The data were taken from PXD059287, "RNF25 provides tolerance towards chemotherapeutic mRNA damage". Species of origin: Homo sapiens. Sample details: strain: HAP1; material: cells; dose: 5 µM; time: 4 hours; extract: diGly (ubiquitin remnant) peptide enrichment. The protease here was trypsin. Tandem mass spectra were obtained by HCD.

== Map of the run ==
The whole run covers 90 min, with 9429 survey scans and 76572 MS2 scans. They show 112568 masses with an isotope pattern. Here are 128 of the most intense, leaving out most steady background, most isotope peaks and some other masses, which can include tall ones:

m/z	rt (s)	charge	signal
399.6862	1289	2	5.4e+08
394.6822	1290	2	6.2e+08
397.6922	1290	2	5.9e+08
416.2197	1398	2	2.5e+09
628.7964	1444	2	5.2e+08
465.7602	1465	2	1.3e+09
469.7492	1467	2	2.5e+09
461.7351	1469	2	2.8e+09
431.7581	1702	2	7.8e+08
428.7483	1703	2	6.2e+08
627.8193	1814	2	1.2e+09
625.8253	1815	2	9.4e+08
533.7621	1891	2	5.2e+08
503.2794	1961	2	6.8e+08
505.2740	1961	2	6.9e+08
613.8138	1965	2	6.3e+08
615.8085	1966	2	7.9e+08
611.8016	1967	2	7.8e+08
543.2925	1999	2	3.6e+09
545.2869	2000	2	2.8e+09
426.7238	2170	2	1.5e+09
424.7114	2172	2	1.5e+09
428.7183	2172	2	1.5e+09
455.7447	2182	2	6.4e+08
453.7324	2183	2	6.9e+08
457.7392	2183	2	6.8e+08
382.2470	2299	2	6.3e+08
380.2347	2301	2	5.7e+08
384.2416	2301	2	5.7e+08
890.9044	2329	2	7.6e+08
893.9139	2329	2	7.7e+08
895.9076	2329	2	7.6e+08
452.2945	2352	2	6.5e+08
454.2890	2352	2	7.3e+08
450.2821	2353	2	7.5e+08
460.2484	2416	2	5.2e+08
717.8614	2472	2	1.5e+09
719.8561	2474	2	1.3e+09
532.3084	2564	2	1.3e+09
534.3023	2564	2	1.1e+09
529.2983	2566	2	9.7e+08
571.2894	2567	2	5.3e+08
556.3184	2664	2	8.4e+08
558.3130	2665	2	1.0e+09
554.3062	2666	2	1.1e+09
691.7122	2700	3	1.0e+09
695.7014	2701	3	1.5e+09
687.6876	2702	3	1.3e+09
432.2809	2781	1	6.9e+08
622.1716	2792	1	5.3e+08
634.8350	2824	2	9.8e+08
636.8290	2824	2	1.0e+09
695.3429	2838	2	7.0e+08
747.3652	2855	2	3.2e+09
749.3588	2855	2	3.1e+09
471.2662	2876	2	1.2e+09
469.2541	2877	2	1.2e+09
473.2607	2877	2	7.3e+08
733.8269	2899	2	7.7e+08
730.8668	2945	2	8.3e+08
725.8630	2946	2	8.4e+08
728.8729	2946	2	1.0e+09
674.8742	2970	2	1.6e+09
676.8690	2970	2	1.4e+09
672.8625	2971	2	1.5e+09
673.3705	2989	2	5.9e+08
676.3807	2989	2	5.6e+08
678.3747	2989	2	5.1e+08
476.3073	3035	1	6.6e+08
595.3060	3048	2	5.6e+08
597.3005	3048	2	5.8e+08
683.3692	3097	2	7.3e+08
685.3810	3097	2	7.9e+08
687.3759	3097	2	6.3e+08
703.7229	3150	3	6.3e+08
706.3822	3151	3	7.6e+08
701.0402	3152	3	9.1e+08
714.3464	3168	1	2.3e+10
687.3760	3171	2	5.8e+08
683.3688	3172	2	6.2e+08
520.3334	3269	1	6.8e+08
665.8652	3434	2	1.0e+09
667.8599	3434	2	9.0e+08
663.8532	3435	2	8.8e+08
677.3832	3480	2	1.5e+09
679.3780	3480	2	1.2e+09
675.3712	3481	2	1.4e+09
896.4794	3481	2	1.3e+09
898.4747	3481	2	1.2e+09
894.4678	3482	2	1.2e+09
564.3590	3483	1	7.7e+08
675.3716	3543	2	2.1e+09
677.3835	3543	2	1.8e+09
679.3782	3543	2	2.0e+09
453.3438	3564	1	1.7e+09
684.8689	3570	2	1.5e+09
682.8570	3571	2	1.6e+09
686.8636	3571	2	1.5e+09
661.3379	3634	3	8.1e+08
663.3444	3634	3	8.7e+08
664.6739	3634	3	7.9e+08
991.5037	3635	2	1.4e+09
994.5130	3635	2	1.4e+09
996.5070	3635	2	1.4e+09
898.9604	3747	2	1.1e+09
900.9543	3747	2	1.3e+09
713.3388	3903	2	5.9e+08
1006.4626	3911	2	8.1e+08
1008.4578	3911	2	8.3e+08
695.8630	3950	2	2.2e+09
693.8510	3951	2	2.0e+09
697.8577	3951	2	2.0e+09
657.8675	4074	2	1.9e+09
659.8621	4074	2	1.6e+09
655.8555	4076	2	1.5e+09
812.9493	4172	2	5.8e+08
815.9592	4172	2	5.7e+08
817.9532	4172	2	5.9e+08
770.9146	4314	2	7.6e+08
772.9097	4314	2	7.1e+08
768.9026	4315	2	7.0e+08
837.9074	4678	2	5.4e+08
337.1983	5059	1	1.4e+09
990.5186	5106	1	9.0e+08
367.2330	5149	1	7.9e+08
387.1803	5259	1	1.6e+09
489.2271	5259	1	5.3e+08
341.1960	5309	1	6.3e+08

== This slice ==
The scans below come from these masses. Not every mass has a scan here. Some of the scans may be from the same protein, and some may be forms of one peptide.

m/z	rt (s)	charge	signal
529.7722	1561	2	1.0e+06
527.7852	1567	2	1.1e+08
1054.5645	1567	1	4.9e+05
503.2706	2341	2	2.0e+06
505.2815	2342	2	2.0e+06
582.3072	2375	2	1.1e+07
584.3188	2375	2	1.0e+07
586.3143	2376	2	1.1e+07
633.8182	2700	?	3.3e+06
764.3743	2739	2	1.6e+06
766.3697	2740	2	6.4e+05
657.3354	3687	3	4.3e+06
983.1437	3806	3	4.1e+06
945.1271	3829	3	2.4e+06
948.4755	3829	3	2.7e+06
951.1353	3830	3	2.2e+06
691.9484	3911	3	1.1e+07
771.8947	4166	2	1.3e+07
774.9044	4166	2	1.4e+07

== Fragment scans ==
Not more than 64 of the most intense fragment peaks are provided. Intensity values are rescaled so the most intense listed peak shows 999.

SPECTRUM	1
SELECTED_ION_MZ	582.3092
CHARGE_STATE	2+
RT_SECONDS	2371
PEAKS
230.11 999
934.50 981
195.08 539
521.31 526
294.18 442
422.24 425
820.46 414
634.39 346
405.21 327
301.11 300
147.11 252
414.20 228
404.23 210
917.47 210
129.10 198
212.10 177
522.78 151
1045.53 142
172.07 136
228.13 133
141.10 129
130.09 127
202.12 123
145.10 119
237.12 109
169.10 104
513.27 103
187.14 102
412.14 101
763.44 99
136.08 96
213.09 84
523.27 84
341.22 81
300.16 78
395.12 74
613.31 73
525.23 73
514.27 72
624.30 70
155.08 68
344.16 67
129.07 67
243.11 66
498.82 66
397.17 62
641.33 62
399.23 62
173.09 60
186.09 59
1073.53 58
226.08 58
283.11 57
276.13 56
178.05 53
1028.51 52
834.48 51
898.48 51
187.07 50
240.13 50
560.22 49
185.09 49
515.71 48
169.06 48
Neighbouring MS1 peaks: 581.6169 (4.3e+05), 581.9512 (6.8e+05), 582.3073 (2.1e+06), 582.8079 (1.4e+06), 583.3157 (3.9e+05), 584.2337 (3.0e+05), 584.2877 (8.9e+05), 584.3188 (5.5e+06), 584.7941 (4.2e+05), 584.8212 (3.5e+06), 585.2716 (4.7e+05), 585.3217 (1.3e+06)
Peptide: TQNGEIVQFK
Match confidence: confident, 99%
Runners-up: none close
From: Disco-interacting protein 2 homolog B (DIP2B, Q9P265)
Marked peaks: 147.11 -> y1; 294.18 -> y2; 422.24 -> y3; 521.31 -> y4; 634.39 -> y5; 763.44 -> y6; 820.46 -> y7; 934.50 -> y8; 230.11 -> b2; 344.16 -> b3; 129.10 -> y1-H2O; 130.09 -> y1-NH3; 404.23 -> y3-H2O; 405.21 -> y3-NH3; 917.47 -> y8-NH3; 1045.53 -> y9-NH3; 522.78 -> y9-H2O++; 523.27 -> y9-NH3++; 212.10 -> b2-H2O; 213.09 -> b2-NH3; 202.12 -> a2; 169.06 -> int(GE-H2O); 172.07 -> int(NG); 187.07 -> int(GE); 228.13 -> int(VQ); 243.11 -> int(QN); 276.13 -> int(QF); 283.11 -> int(NGE-H2O); 300.16 -> int(GEI); 301.11 -> int(NGE); 341.22 -> int(IVQ); 399.23 -> int(GEIV); 414.20 -> int(NGEI)

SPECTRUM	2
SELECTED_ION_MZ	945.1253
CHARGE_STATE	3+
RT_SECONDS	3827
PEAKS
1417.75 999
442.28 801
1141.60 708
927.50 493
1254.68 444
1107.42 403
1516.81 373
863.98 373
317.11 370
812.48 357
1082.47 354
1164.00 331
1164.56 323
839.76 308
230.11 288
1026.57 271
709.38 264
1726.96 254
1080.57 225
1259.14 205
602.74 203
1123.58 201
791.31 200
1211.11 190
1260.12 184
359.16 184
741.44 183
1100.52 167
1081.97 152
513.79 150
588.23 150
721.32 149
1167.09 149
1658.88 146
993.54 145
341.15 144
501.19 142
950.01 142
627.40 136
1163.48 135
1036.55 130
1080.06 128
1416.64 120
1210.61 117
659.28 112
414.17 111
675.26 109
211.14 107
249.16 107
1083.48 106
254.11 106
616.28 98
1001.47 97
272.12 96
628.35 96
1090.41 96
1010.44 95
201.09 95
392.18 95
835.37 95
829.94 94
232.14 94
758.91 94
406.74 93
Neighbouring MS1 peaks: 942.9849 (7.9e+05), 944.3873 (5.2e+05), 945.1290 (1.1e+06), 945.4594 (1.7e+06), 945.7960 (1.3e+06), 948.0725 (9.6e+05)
Peptide: GSGDPSSSSSSGNPLVYLDVDANGKPLGR
Match confidence: confident, 99%
Runners-up: none close
From: Peptidyl-prolyl cis-trans isomerase F, mitochondrial (PPIF, P30405)
Marked peaks: 232.14 -> y2; 442.28 -> y4; 627.40 -> y6; 741.44 -> y7; 812.48 -> y8; 406.74 -> y8++; 927.50 -> y9; 1026.57 -> y10; 513.79 -> y10++; 1141.60 -> y11; 1254.68 -> y12; 1417.75 -> y13; 709.38 -> y13++; 1516.81 -> y14; 758.91 -> y14++; 1726.96 -> y16; 863.98 -> y16++; 1036.55 -> y20++; 1080.06 -> y21++; 1123.58 -> y22++; 1167.09 -> y23++; 1210.61 -> y24++; 1259.14 -> y25++; 317.11 -> b4; 414.17 -> b5; 501.19 -> b6; 588.23 -> b7; 675.26 -> b8; 1107.42 -> b13; 1416.64 -> b16; 1090.41 -> b13-NH3; 211.14 -> int(PL); 254.11 -> int(PSS-H2O); 272.12 -> int(PSS); 359.16 -> int(PSSS); 392.18 -> int(YLD); 1080.57 -> y21++ 13C; 1211.11 -> y24++ 13C

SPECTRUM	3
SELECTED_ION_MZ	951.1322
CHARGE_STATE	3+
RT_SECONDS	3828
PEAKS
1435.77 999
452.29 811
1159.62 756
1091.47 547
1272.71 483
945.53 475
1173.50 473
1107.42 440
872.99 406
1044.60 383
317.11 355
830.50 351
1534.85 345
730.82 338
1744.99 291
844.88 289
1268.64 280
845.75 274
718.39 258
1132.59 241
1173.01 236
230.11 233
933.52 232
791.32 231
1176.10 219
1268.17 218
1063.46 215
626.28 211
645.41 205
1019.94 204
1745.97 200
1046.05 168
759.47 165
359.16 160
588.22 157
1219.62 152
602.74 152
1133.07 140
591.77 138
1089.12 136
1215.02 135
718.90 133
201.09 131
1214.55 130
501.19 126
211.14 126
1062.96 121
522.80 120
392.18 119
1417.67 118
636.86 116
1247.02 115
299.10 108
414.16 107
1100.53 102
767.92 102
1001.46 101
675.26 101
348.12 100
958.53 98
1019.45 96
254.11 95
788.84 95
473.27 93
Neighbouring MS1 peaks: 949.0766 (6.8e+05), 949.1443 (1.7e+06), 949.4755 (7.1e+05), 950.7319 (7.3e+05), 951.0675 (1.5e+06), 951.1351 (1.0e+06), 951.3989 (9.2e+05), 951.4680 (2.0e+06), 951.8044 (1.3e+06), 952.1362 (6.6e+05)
Relative to scan 2, this peptide measures about 18.02 Da heavier. The peaks in common include that scan's b4, b5, b6, b7, b8 and b13. Shifted by that mass: that scan's y6 to 645.41, y7 to 759.47, y8 to 830.50, y9 to 945.53, y10 to 1044.60.
Peptide: GSGDPSSSSSSGNPLVYLDVDANGK[Label:13C(6)15N(2)]PLGR[Label:13C(6)15N(4)]
Match confidence: confident, 99%
Runners-up: none close
From: Peptidyl-prolyl cis-trans isomerase F, mitochondrial (PPIF, P30405)
Marked peaks: 452.29 -> y4; 645.41 -> y6; 759.47 -> y7; 830.50 -> y8; 945.53 -> y9; 473.27 -> y9++; 1044.60 -> y10; 522.80 -> y10++; 1159.62 -> y11; 1272.71 -> y12; 636.86 -> y12++; 1435.77 -> y13; 718.39 -> y13++; 1534.85 -> y14; 767.92 -> y14++; 1744.99 -> y16; 872.99 -> y16++; 958.53 -> y18++; 1132.59 -> y22++; 1176.10 -> y23++; 1219.62 -> y24++; 1268.17 -> y25++; 317.11 -> b4; 414.16 -> b5; 501.19 -> b6; 588.22 -> b7; 675.26 -> b8; 1107.42 -> b13; 299.10 -> b4-H2O; 211.14 -> int(PL); 359.16 -> int(PSSS); 392.18 -> int(YLD)

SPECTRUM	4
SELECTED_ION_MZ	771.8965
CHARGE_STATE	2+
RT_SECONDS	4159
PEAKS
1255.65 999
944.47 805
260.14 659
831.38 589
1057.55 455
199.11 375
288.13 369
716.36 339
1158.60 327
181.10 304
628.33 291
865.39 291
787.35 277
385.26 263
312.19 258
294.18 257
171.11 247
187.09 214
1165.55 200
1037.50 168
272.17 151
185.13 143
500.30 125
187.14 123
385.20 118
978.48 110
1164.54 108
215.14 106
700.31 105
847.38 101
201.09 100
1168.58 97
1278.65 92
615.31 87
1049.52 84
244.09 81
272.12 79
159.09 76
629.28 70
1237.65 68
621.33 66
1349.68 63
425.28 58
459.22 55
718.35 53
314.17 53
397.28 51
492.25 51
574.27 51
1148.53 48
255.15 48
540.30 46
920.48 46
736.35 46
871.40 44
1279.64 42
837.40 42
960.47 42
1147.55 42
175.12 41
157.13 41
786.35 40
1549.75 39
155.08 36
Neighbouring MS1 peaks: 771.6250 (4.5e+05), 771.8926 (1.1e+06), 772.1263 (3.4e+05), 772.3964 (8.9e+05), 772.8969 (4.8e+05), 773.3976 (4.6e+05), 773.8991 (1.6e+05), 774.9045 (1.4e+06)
Peptide: TWPTIIDTDDLPR
Match confidence: confident, 99%
Runners-up: none close
From: Disco-interacting protein 2 homolog B (DIP2B, Q9P265)
Marked peaks: 175.12 -> y1; 272.17 -> y2; 385.26 -> y3; 615.31 -> y5; 716.36 -> y6; 831.38 -> y7; 944.47 -> y8; 1057.55 -> y9; 1158.60 -> y10; 1255.65 -> y11; 628.33 -> y11++; 288.13 -> b2; 255.15 -> y2-NH3; 1237.65 -> y11-H2O; 260.14 -> a2; 171.11 -> int(PT-CO); 181.10 -> int(PT-H2O); 187.14 -> int(TI-CO); 199.11 -> int(PT); 215.14 -> int(TI); 294.18 -> int(PTI-H2O); 312.19 -> int(PTI); 425.28 -> int(PTII); 540.30 -> int(PTIID); 159.09 -> immonium W

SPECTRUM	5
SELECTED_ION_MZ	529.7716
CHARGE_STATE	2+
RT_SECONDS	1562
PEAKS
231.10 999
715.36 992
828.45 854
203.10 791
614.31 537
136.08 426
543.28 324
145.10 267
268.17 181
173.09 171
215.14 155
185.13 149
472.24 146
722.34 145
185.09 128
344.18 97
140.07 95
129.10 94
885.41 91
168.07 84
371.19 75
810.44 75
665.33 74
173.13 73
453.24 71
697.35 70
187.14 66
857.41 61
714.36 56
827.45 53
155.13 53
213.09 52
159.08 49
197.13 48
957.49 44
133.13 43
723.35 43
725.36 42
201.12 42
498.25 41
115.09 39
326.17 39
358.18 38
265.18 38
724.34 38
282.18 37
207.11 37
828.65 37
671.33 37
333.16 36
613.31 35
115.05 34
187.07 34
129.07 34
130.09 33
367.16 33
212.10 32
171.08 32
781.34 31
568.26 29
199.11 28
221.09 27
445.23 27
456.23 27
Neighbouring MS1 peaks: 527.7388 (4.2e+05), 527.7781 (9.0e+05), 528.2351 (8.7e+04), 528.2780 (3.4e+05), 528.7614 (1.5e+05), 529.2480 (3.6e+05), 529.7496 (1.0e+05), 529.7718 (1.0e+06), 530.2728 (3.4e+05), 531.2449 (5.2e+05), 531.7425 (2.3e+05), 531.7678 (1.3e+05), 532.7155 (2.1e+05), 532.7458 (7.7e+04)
Peptide: TELTAATGER[Label:13C(6)15N(4)]
Match confidence: confident, 99%
Runners-up: none close
From: Disco-interacting protein 2 homolog B (DIP2B, Q9P265)
Marked peaks: 185.13 -> y1; 371.19 -> y3; 472.24 -> y4; 543.28 -> y5; 614.31 -> y6; 715.36 -> y7; 358.18 -> y7++; 828.45 -> y8; 957.49 -> y9; 231.10 -> b2; 344.18 -> b3; 445.23 -> b4; 697.35 -> y7-H2O; 810.44 -> y8-H2O; 213.09 -> b2-H2O; 326.17 -> b3-H2O; 498.25 -> b5-H2O; 203.10 -> a2; 145.10 -> int(TA-CO); 159.08 -> int(TG); 173.09 -> int(TA); 187.07 -> int(GE); 187.14 -> int(LT-CO); 197.13 -> int(LT-H2O); 215.14 -> int(LT)

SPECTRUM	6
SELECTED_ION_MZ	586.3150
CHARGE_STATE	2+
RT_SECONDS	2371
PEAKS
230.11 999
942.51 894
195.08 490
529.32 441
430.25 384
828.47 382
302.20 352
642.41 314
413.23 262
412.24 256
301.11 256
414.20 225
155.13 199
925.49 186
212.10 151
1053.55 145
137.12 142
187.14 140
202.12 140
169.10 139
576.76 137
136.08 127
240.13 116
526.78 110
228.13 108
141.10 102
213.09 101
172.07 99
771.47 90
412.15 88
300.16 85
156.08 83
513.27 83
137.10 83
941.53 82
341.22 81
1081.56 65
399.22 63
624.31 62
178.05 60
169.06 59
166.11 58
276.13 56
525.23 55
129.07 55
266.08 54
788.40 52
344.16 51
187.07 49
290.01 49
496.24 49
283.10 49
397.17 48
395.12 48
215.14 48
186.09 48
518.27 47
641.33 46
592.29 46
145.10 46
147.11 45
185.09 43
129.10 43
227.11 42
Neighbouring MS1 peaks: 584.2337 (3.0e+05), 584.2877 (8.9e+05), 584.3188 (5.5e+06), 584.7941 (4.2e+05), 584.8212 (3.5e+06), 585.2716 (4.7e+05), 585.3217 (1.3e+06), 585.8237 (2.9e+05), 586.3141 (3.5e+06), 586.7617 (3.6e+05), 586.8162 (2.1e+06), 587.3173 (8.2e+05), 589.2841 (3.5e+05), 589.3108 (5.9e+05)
Compared with scan 1, the neutral mass is about 8.01 Da heavier. The peaks in common include that scan's b2 and b3. Shifted by that mass: scan 1's y1 to 155.13, y2 to 302.20, y3 to 430.25, y4 to 529.32, y5 to 642.41.
Peptide: TQNGEIVQFK[Label:13C(6)15N(2)]
Match confidence: confident, 99%
Runners-up: none close
From: Disco-interacting protein 2 homolog B (DIP2B, Q9P265)
Marked peaks: 155.13 -> y1; 302.20 -> y2; 430.25 -> y3; 529.32 -> y4; 642.41 -> y5; 828.47 -> y7; 942.51 -> y8; 230.11 -> b2; 344.16 -> b3; 137.12 -> y1-H2O; 412.24 -> y3-H2O; 413.23 -> y3-NH3; 925.49 -> y8-NH3; 1053.55 -> y9-NH3; 526.78 -> y9-H2O++; 212.10 -> b2-H2O; 213.09 -> b2-NH3; 202.12 -> a2; 169.06 -> int(GE-H2O); 172.07 -> int(NG); 187.07 -> int(GE); 228.13 -> int(VQ); 276.13 -> int(QF); 283.10 -> int(NGE-H2O); 300.16 -> int(GEI); 301.11 -> int(NGE); 341.22 -> int(IVQ); 399.22 -> int(GEIV)

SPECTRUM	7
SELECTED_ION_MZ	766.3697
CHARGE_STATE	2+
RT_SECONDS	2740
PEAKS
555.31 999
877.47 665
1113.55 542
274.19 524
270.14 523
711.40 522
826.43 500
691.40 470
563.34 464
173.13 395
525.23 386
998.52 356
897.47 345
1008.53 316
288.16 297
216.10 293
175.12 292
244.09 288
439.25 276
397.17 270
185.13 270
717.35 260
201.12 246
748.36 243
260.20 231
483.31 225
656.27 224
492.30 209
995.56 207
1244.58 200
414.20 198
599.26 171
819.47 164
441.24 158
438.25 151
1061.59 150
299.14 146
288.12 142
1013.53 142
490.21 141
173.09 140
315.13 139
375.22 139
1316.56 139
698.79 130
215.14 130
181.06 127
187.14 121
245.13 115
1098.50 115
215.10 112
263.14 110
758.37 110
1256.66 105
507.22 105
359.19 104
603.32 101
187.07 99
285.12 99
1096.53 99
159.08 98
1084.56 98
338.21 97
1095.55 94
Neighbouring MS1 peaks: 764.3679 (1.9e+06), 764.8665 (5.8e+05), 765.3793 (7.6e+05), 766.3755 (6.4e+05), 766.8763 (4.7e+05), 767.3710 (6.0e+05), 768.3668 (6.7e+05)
Peptide: SSLMDTADGVPVSSR[Label:13C(6)15N(4)]
Match confidence: confident, 99%
Runners-up: none close
From: Disco-interacting protein 2 homolog B (DIP2B, Q9P265)
Marked peaks: 185.13 -> y1; 359.19 -> y3; 555.31 -> y5; 711.40 -> y7; 826.43 -> y8; 897.47 -> y9; 998.52 -> y10; 1113.55 -> y11; 1244.58 -> y12; 288.16 -> b3; 441.24 -> y4-NH3; 1095.55 -> y11-H2O; 1096.53 -> y11-NH3; 270.14 -> b3-H2O; 244.09 -> int(ADG); 288.12 -> int(DTA)

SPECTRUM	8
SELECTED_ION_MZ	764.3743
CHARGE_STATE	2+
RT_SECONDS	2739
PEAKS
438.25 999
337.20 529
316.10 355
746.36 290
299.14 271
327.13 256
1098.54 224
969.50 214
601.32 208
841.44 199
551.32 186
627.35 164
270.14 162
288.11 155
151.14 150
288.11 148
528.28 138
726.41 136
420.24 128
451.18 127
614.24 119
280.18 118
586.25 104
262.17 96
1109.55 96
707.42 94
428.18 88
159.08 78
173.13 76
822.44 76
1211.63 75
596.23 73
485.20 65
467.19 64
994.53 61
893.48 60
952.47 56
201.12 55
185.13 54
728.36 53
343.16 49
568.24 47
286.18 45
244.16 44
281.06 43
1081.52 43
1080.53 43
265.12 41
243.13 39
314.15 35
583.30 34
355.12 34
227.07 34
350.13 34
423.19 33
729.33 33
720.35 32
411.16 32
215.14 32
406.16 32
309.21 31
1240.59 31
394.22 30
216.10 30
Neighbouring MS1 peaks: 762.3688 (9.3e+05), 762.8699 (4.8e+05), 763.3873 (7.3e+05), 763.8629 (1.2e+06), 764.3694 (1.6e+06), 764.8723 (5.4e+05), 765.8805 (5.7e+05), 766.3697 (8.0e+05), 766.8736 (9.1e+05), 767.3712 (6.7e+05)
Against scan 7, the neutral mass is about 3.99 Da lighter. Moved by the same mass: scan 7's y5 to 551.32, y7 to 707.42, y8 to 822.44, y9 to 893.48, y10 to 994.53.
Peptide: SSLMDTADGVPVSSR[Label:13C(6)]
Match confidence: probable, 90%
Runners-up: none close
From: Disco-interacting protein 2 homolog B (DIP2B, Q9P265)
Marked peaks: 551.32 -> y5; 707.42 -> y7; 822.44 -> y8; 893.48 -> y9; 994.53 -> y10; 1109.55 -> y11; 1240.59 -> y12; 270.14 -> b3-H2O

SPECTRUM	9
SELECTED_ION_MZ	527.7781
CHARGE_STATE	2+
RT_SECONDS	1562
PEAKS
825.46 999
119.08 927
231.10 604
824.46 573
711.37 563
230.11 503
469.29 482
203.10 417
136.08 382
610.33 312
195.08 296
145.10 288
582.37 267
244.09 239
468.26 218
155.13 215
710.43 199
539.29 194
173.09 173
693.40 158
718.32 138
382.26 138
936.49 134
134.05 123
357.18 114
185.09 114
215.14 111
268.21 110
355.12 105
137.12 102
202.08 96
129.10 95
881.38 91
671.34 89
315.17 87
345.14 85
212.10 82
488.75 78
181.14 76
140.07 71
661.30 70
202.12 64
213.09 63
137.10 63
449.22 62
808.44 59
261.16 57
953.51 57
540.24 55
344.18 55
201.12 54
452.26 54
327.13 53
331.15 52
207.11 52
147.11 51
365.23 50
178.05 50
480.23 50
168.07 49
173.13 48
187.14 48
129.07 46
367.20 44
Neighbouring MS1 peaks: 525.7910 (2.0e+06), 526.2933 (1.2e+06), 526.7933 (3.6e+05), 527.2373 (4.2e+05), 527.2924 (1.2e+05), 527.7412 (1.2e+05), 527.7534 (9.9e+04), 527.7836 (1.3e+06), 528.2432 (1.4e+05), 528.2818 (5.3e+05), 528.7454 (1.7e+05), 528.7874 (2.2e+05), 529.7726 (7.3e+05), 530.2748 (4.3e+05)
Compared with scan 5, the neutral mass is about 3.99 Da lighter. The peaks in common include that scan's b2 and b3. Moved by the same mass: that scan's y1 to 181.14, y3 to 367.20, y4 to 468.26, y5 to 539.29, y6 to 610.33.
Peptide: TELTAATGER[Label:13C(6)]
Match confidence: confident, 99%
Runners-up: none close
From: Disco-interacting protein 2 homolog B (DIP2B, Q9P265)
Marked peaks: 181.14 -> y1; 367.20 -> y3; 468.26 -> y4; 539.29 -> y5; 610.33 -> y6; 711.37 -> y7; 824.46 -> y8; 953.51 -> y9; 231.10 -> b2; 344.18 -> b3; 213.09 -> b2-H2O; 203.10 -> a2; 212.10 -> int(ATG-H2O); 230.11 -> int(ATG)

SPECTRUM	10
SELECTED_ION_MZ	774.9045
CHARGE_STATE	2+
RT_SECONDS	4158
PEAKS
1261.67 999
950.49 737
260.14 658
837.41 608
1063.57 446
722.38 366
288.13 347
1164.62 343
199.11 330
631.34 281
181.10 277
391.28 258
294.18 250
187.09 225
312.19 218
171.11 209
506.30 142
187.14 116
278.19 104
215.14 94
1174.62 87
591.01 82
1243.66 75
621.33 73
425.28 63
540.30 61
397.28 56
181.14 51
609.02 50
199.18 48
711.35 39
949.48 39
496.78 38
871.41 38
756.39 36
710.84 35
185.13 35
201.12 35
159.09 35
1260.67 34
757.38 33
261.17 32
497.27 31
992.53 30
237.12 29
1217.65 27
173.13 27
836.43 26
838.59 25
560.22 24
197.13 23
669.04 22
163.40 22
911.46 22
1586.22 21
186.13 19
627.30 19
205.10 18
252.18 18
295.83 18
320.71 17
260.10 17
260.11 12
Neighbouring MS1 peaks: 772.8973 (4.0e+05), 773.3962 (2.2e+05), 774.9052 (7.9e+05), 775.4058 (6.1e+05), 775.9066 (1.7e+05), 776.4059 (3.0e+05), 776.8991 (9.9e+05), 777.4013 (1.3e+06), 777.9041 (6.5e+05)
Relative to scan 4, the neutral mass is about 6.02 Da heavier. Shared peaks include that scan's b2. Moved by the same mass: that scan's y1 to 181.14, y2 to 278.19, y3 to 391.28, y5 to 621.33, y6 to 722.38.
Peptide: TWPTIIDTDDLPR[Label:13C(6)]
Match confidence: confident, 99%
Runners-up: none close
From: Disco-interacting protein 2 homolog B (DIP2B, Q9P265)
Marked peaks: 181.14 -> y1; 278.19 -> y2; 391.28 -> y3; 506.30 -> y4; 621.33 -> y5; 722.38 -> y6; 837.41 -> y7; 950.49 -> y8; 1063.57 -> y9; 1164.62 -> y10; 1261.67 -> y11; 631.34 -> y11++; 288.13 -> b2; 1243.66 -> y11-H2O; 260.14 -> a2; 171.11 -> int(PT-CO); 181.10 -> int(PT-H2O); 187.14 -> int(TI-CO); 197.13 -> int(TI-H2O); 199.11 -> int(PT); 215.14 -> int(TI); 294.18 -> int(PTI-H2O); 312.19 -> int(PTI); 425.28 -> int(PTII); 540.30 -> int(PTIID); 159.09 -> immonium W

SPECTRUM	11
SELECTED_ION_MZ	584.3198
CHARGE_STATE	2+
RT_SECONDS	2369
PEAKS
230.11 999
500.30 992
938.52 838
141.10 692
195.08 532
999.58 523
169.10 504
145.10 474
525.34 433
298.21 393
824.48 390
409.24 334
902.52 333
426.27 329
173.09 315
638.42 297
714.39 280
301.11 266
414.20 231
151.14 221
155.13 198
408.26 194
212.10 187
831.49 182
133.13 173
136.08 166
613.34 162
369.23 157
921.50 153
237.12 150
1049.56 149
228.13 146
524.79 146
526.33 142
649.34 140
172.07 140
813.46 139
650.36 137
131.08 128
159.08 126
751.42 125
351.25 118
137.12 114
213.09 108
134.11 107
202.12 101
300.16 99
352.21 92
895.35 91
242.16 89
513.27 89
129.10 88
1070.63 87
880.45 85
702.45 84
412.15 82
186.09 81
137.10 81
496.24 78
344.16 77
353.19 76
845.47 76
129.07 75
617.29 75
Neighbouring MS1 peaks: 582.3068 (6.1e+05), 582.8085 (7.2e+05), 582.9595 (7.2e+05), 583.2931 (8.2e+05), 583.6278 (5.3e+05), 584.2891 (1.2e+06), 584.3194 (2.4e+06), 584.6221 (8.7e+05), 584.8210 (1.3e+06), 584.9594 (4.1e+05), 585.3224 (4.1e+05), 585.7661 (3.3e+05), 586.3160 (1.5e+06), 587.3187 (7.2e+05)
Against scan 1, this peptide measures about 4.02 Da heavier. Recurring here: scan 1's b2 and b3. Shifted by that mass: scan 1's y1 to 151.14, y2 to 298.21, y3 to 426.27, y4 to 525.34, y5 to 638.42.
Peptide: TQNGEIVQFK[Label:2H(4)]
Match confidence: confident, 99%
Runners-up: none close
From: Disco-interacting protein 2 homolog B (DIP2B, Q9P265)
Marked peaks: 151.14 -> y1; 298.21 -> y2; 426.27 -> y3; 525.34 -> y4; 638.42 -> y5; 824.48 -> y7; 938.52 -> y8; 230.11 -> b2; 344.16 -> b3; 133.13 -> y1-H2O; 134.11 -> y1-NH3; 408.26 -> y3-H2O; 409.24 -> y3-NH3; 921.50 -> y8-NH3; 1049.56 -> y9-NH3; 524.79 -> y9-H2O++; 212.10 -> b2-H2O; 213.09 -> b2-NH3; 202.12 -> a2; 300.16 -> int(GEI); 301.11 -> int(NGE); 414.20 -> int(NGEI)

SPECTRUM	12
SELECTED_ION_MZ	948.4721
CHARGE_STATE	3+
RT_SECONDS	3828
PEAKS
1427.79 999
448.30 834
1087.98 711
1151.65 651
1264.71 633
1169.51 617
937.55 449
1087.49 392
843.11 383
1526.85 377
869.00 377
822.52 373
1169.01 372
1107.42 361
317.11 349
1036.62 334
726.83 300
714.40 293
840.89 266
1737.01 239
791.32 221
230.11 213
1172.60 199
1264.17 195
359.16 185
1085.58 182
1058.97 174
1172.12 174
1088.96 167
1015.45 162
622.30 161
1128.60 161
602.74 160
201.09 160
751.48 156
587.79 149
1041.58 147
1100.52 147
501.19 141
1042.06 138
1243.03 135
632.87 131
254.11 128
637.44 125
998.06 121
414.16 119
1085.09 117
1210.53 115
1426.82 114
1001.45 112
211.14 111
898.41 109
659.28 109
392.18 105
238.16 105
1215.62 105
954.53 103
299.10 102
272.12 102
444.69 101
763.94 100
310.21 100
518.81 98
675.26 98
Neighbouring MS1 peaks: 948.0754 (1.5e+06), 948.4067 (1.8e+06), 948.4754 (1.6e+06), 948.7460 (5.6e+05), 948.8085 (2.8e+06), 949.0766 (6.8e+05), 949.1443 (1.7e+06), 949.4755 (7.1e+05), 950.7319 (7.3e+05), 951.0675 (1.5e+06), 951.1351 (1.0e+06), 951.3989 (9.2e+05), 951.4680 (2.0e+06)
Relative to scan 2, the neutral mass is about 10.04 Da heavier. Recurring here: scan 2's b4, b5, b8 and b13. Shifted by that mass: that scan's y6 to 637.44, y7 to 751.48, y8 to 822.52, y9 to 937.55, y10 to 1036.62.
Peptide: GSGDPSSSSSSGNPLVYLDVDANGK[Label:2H(4)]PLGR[Label:13C(6)]
Match confidence: confident, 99%
Runners-up: none close
From: Peptidyl-prolyl cis-trans isomerase F, mitochondrial (PPIF, P30405)
Marked peaks: 238.16 -> y2; 448.30 -> y4; 637.44 -> y6; 751.48 -> y7; 822.52 -> y8; 937.55 -> y9; 1036.62 -> y10; 518.81 -> y10++; 1151.65 -> y11; 632.87 -> y12++; 1427.79 -> y13; 714.40 -> y13++; 1526.85 -> y14; 763.94 -> y14++; 1737.01 -> y16; 869.00 -> y16++; 954.53 -> y18++; 998.06 -> y19++; 1041.58 -> y20++; 1085.09 -> y21++; 1128.60 -> y22++; 1172.12 -> y23++; 1215.62 -> y24++; 1264.17 -> y25++; 317.11 -> b4; 414.16 -> b5; 675.26 -> b8; 1107.42 -> b13; 299.10 -> b4-H2O; 211.14 -> int(PL); 254.11 -> int(PSS-H2O); 272.12 -> int(PSS); 310.21 -> int(PLV); 359.16 -> int(PSSS); 392.18 -> int(YLD)

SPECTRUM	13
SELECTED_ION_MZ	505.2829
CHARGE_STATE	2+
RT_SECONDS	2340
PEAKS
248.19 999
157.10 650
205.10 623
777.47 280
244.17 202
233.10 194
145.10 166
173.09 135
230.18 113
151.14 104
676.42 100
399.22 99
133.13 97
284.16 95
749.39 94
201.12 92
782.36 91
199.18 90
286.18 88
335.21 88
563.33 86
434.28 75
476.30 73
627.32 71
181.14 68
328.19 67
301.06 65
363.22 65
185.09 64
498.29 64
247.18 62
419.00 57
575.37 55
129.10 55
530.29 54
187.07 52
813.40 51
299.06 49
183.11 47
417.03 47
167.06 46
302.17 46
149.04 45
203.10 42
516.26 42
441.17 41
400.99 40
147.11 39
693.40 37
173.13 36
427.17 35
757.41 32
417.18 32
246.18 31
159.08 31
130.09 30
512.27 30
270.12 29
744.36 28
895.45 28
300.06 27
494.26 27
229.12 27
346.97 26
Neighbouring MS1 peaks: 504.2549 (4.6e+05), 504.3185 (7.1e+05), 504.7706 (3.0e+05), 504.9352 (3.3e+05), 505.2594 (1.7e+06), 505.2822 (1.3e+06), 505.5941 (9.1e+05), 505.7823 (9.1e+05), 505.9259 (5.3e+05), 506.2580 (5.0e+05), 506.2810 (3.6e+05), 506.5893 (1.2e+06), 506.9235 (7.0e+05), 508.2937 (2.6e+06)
Peptide: TMTTVLDPK[Label:2H(4)]
Match confidence: confident, 99%
Runners-up: none close
From: FH1/FH2 domain-containing protein 1 (FHOD1, Q9Y613)
Marked peaks: 151.14 -> y1; 248.19 -> y2; 363.22 -> y3; 476.30 -> y4; 575.37 -> y5; 676.42 -> y6; 777.47 -> y7; 233.10 -> b2; 133.13 -> y1-H2O; 230.18 -> y2-H2O; 417.18 -> b4-H2O; 516.26 -> b5-H2O; 744.36 -> b7-H2O; 205.10 -> a2; 173.13 -> int(TV-CO); 183.11 -> int(TV-H2O); 185.09 -> int(TT-H2O); 201.12 -> int(TV); 203.10 -> int(TT); 229.12 -> int(LD); 284.16 -> int(TTV-H2O); 302.17 -> int(TTV); 328.19 -> int(VLD)

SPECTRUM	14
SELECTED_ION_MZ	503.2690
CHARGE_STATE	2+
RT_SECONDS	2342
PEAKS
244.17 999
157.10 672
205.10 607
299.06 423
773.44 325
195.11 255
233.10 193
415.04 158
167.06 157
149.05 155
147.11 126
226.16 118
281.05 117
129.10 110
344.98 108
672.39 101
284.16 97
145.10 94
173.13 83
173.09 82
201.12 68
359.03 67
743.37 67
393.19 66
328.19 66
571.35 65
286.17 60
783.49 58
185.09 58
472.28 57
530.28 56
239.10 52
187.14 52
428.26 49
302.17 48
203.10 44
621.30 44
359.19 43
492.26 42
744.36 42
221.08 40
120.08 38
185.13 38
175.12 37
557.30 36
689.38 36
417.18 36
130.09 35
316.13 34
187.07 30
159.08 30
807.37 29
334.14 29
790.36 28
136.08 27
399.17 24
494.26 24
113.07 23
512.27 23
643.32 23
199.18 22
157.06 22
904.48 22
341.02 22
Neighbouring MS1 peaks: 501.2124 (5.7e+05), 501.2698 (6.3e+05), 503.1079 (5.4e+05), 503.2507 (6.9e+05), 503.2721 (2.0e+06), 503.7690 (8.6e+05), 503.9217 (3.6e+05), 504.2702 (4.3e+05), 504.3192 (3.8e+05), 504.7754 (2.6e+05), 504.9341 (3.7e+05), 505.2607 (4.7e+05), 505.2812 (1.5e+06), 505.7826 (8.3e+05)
Against scan 13, the neutral mass is about 4.03 Da lighter. Recurring here: scan 13's b2. Moved by the same mass: that scan's y1 to 147.11, y2 to 244.17, y3 to 359.19, y4 to 472.28, y5 to 571.35.
Peptide: TMTTVLDPK
Match confidence: confident, 99%
Runners-up: none close
From: FH1/FH2 domain-containing protein 1 (FHOD1, Q9Y613)
Marked peaks: 147.11 -> y1; 244.17 -> y2; 359.19 -> y3; 472.28 -> y4; 571.35 -> y5; 286.17 -> y5++; 672.39 -> y6; 773.44 -> y7; 904.48 -> y8; 233.10 -> b2; 334.14 -> b3; 129.10 -> y1-H2O; 130.09 -> y1-NH3; 226.16 -> y2-H2O; 328.19 -> y6-NH3++; 316.13 -> b3-H2O; 417.18 -> b4-H2O; 744.36 -> b7-H2O; 205.10 -> a2; 494.26 -> prec-H2O++; 173.13 -> int(TV-CO); 185.09 -> int(TT-H2O); 201.12 -> int(TV); 203.10 -> int(TT); 284.16 -> int(TTV-H2O); 302.17 -> int(TTV)

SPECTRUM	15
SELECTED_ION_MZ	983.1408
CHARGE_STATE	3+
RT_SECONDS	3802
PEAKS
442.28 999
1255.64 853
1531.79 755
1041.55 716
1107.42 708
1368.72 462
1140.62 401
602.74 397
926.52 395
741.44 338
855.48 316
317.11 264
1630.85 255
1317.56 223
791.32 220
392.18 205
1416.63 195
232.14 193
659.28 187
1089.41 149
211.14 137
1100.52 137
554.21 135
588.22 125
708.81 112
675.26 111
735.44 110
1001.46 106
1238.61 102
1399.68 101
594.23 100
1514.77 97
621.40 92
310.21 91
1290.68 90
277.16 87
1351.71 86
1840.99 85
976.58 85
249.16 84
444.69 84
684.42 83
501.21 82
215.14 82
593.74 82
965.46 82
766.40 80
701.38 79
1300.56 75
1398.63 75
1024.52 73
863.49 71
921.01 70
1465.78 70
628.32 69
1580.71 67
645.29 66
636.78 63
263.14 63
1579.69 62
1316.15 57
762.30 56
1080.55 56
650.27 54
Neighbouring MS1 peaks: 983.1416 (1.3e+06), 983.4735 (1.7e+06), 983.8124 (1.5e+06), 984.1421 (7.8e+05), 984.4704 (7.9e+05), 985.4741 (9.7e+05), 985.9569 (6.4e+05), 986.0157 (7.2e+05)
Against scan 2, the neutral mass is about 114.05 Da heavier. Recurring here: that scan's b4, b7, b8, b13, b16, y2 and y4. Shifted by that mass: that scan's y6 to 741.44, y7 to 855.48, y8 to 926.52, y9 to 1041.55, y10 to 1140.62.
Peptide: GSGDPSSSSSSGNPLVYLDVDANGK[GG]PLGR
Match confidence: confident, 99%
Runners-up: none close
From: Peptidyl-prolyl cis-trans isomerase F, mitochondrial (PPIF, P30405)
Marked peaks: 232.14 -> y2; 442.28 -> y4; 684.42 -> y5; 741.44 -> y6; 855.48 -> y7; 926.52 -> y8; 1041.55 -> y9; 1140.62 -> y10; 1255.64 -> y11; 628.32 -> y11++; 1368.72 -> y12; 1531.79 -> y13; 766.40 -> y13++; 1630.85 -> y14; 1840.99 -> y16; 921.01 -> y16++; 1316.15 -> y25++; 317.11 -> b4; 588.22 -> b7; 675.26 -> b8; 762.30 -> b9; 1107.42 -> b13; 1317.56 -> b15; 1416.63 -> b16; 1579.69 -> b17; 1024.52 -> y9-NH3; 1238.61 -> y11-NH3; 1351.71 -> y12-NH3; 1514.77 -> y13-NH3; 1089.41 -> b13-H2O; 211.14 -> int(PL); 249.16 -> int(YL-CO); 263.14 -> int(VY); 277.16 -> int(YL); 310.21 -> int(PLV); 392.18 -> int(YLD); 701.38 -> int(PLVYLD)

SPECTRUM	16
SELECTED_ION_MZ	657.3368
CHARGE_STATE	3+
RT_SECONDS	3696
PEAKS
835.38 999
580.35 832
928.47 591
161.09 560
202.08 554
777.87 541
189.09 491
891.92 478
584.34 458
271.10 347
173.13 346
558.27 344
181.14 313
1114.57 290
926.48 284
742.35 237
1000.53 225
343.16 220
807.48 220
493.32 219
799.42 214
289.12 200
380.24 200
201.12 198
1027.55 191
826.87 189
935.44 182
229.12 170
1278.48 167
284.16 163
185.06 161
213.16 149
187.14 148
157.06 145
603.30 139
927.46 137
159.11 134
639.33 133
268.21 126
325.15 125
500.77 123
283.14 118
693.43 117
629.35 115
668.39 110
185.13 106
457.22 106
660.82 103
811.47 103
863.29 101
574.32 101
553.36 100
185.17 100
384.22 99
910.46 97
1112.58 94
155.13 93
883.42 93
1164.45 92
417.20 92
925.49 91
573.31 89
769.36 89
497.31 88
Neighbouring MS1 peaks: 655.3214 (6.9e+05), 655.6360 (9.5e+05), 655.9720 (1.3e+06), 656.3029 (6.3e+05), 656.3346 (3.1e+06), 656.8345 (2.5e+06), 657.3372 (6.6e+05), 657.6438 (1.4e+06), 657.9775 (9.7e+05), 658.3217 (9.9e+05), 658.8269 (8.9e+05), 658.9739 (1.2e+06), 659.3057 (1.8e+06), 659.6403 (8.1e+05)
Peptide: no peptide assigned

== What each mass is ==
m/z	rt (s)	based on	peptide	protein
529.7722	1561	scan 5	TELTAATGER[Label:13C(6)15N(4)]	DIP2B
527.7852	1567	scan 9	TELTAATGER[Label:13C(6)]	DIP2B
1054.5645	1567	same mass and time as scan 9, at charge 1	TELTAATGER[Label:13C(6)]	DIP2B
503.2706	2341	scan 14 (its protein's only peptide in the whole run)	TMTTVLDPK	FHOD1 (rests on one peptide)
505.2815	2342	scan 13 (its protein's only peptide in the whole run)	TMTTVLDPK[Label:2H(4)]	FHOD1 (rests on one peptide)
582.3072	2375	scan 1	TQNGEIVQFK	DIP2B
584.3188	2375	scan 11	TQNGEIVQFK[Label:2H(4)]	DIP2B
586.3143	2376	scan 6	TQNGEIVQFK[Label:13C(6)15N(2)]	DIP2B
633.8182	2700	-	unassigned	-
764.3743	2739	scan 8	SSLMDTADGVPVSSR[Label:13C(6)]	DIP2B
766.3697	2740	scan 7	SSLMDTADGVPVSSR[Label:13C(6)15N(4)]	DIP2B
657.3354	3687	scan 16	unassigned	-
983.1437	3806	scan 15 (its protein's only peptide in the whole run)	GSGDPSSSSSSGNPLVYLDVDANGK[GG]PLGR	PPIF (rests on one peptide)
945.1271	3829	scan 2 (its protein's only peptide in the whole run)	GSGDPSSSSSSGNPLVYLDVDANGKPLGR	PPIF (rests on one peptide)
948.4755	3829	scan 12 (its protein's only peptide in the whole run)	GSGDPSSSSSSGNPLVYLDVDANGK[Label:2H(4)]PLGR[Label:13C(6)]	PPIF (rests on one peptide)
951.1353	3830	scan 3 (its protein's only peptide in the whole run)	GSGDPSSSSSSGNPLVYLDVDANGK[Label:13C(6)15N(2)]PLGR[Label:13C(6)15N(4)]	PPIF (rests on one peptide)
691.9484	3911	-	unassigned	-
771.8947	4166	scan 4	TWPTIIDTDDLPR	DIP2B
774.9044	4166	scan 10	TWPTIIDTDDLPR[Label:13C(6)]	DIP2B

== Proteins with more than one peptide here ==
- Scans 1, 4, 5, 6, 7, 8, 9, 10 and 11: 4 peptides of Disco-interacting protein 2 homolog B (DIP2B, Q9P265). These scans cover residues 258-272, 471-480, 1126-1138 and 1444-1453 of its 1576 residues.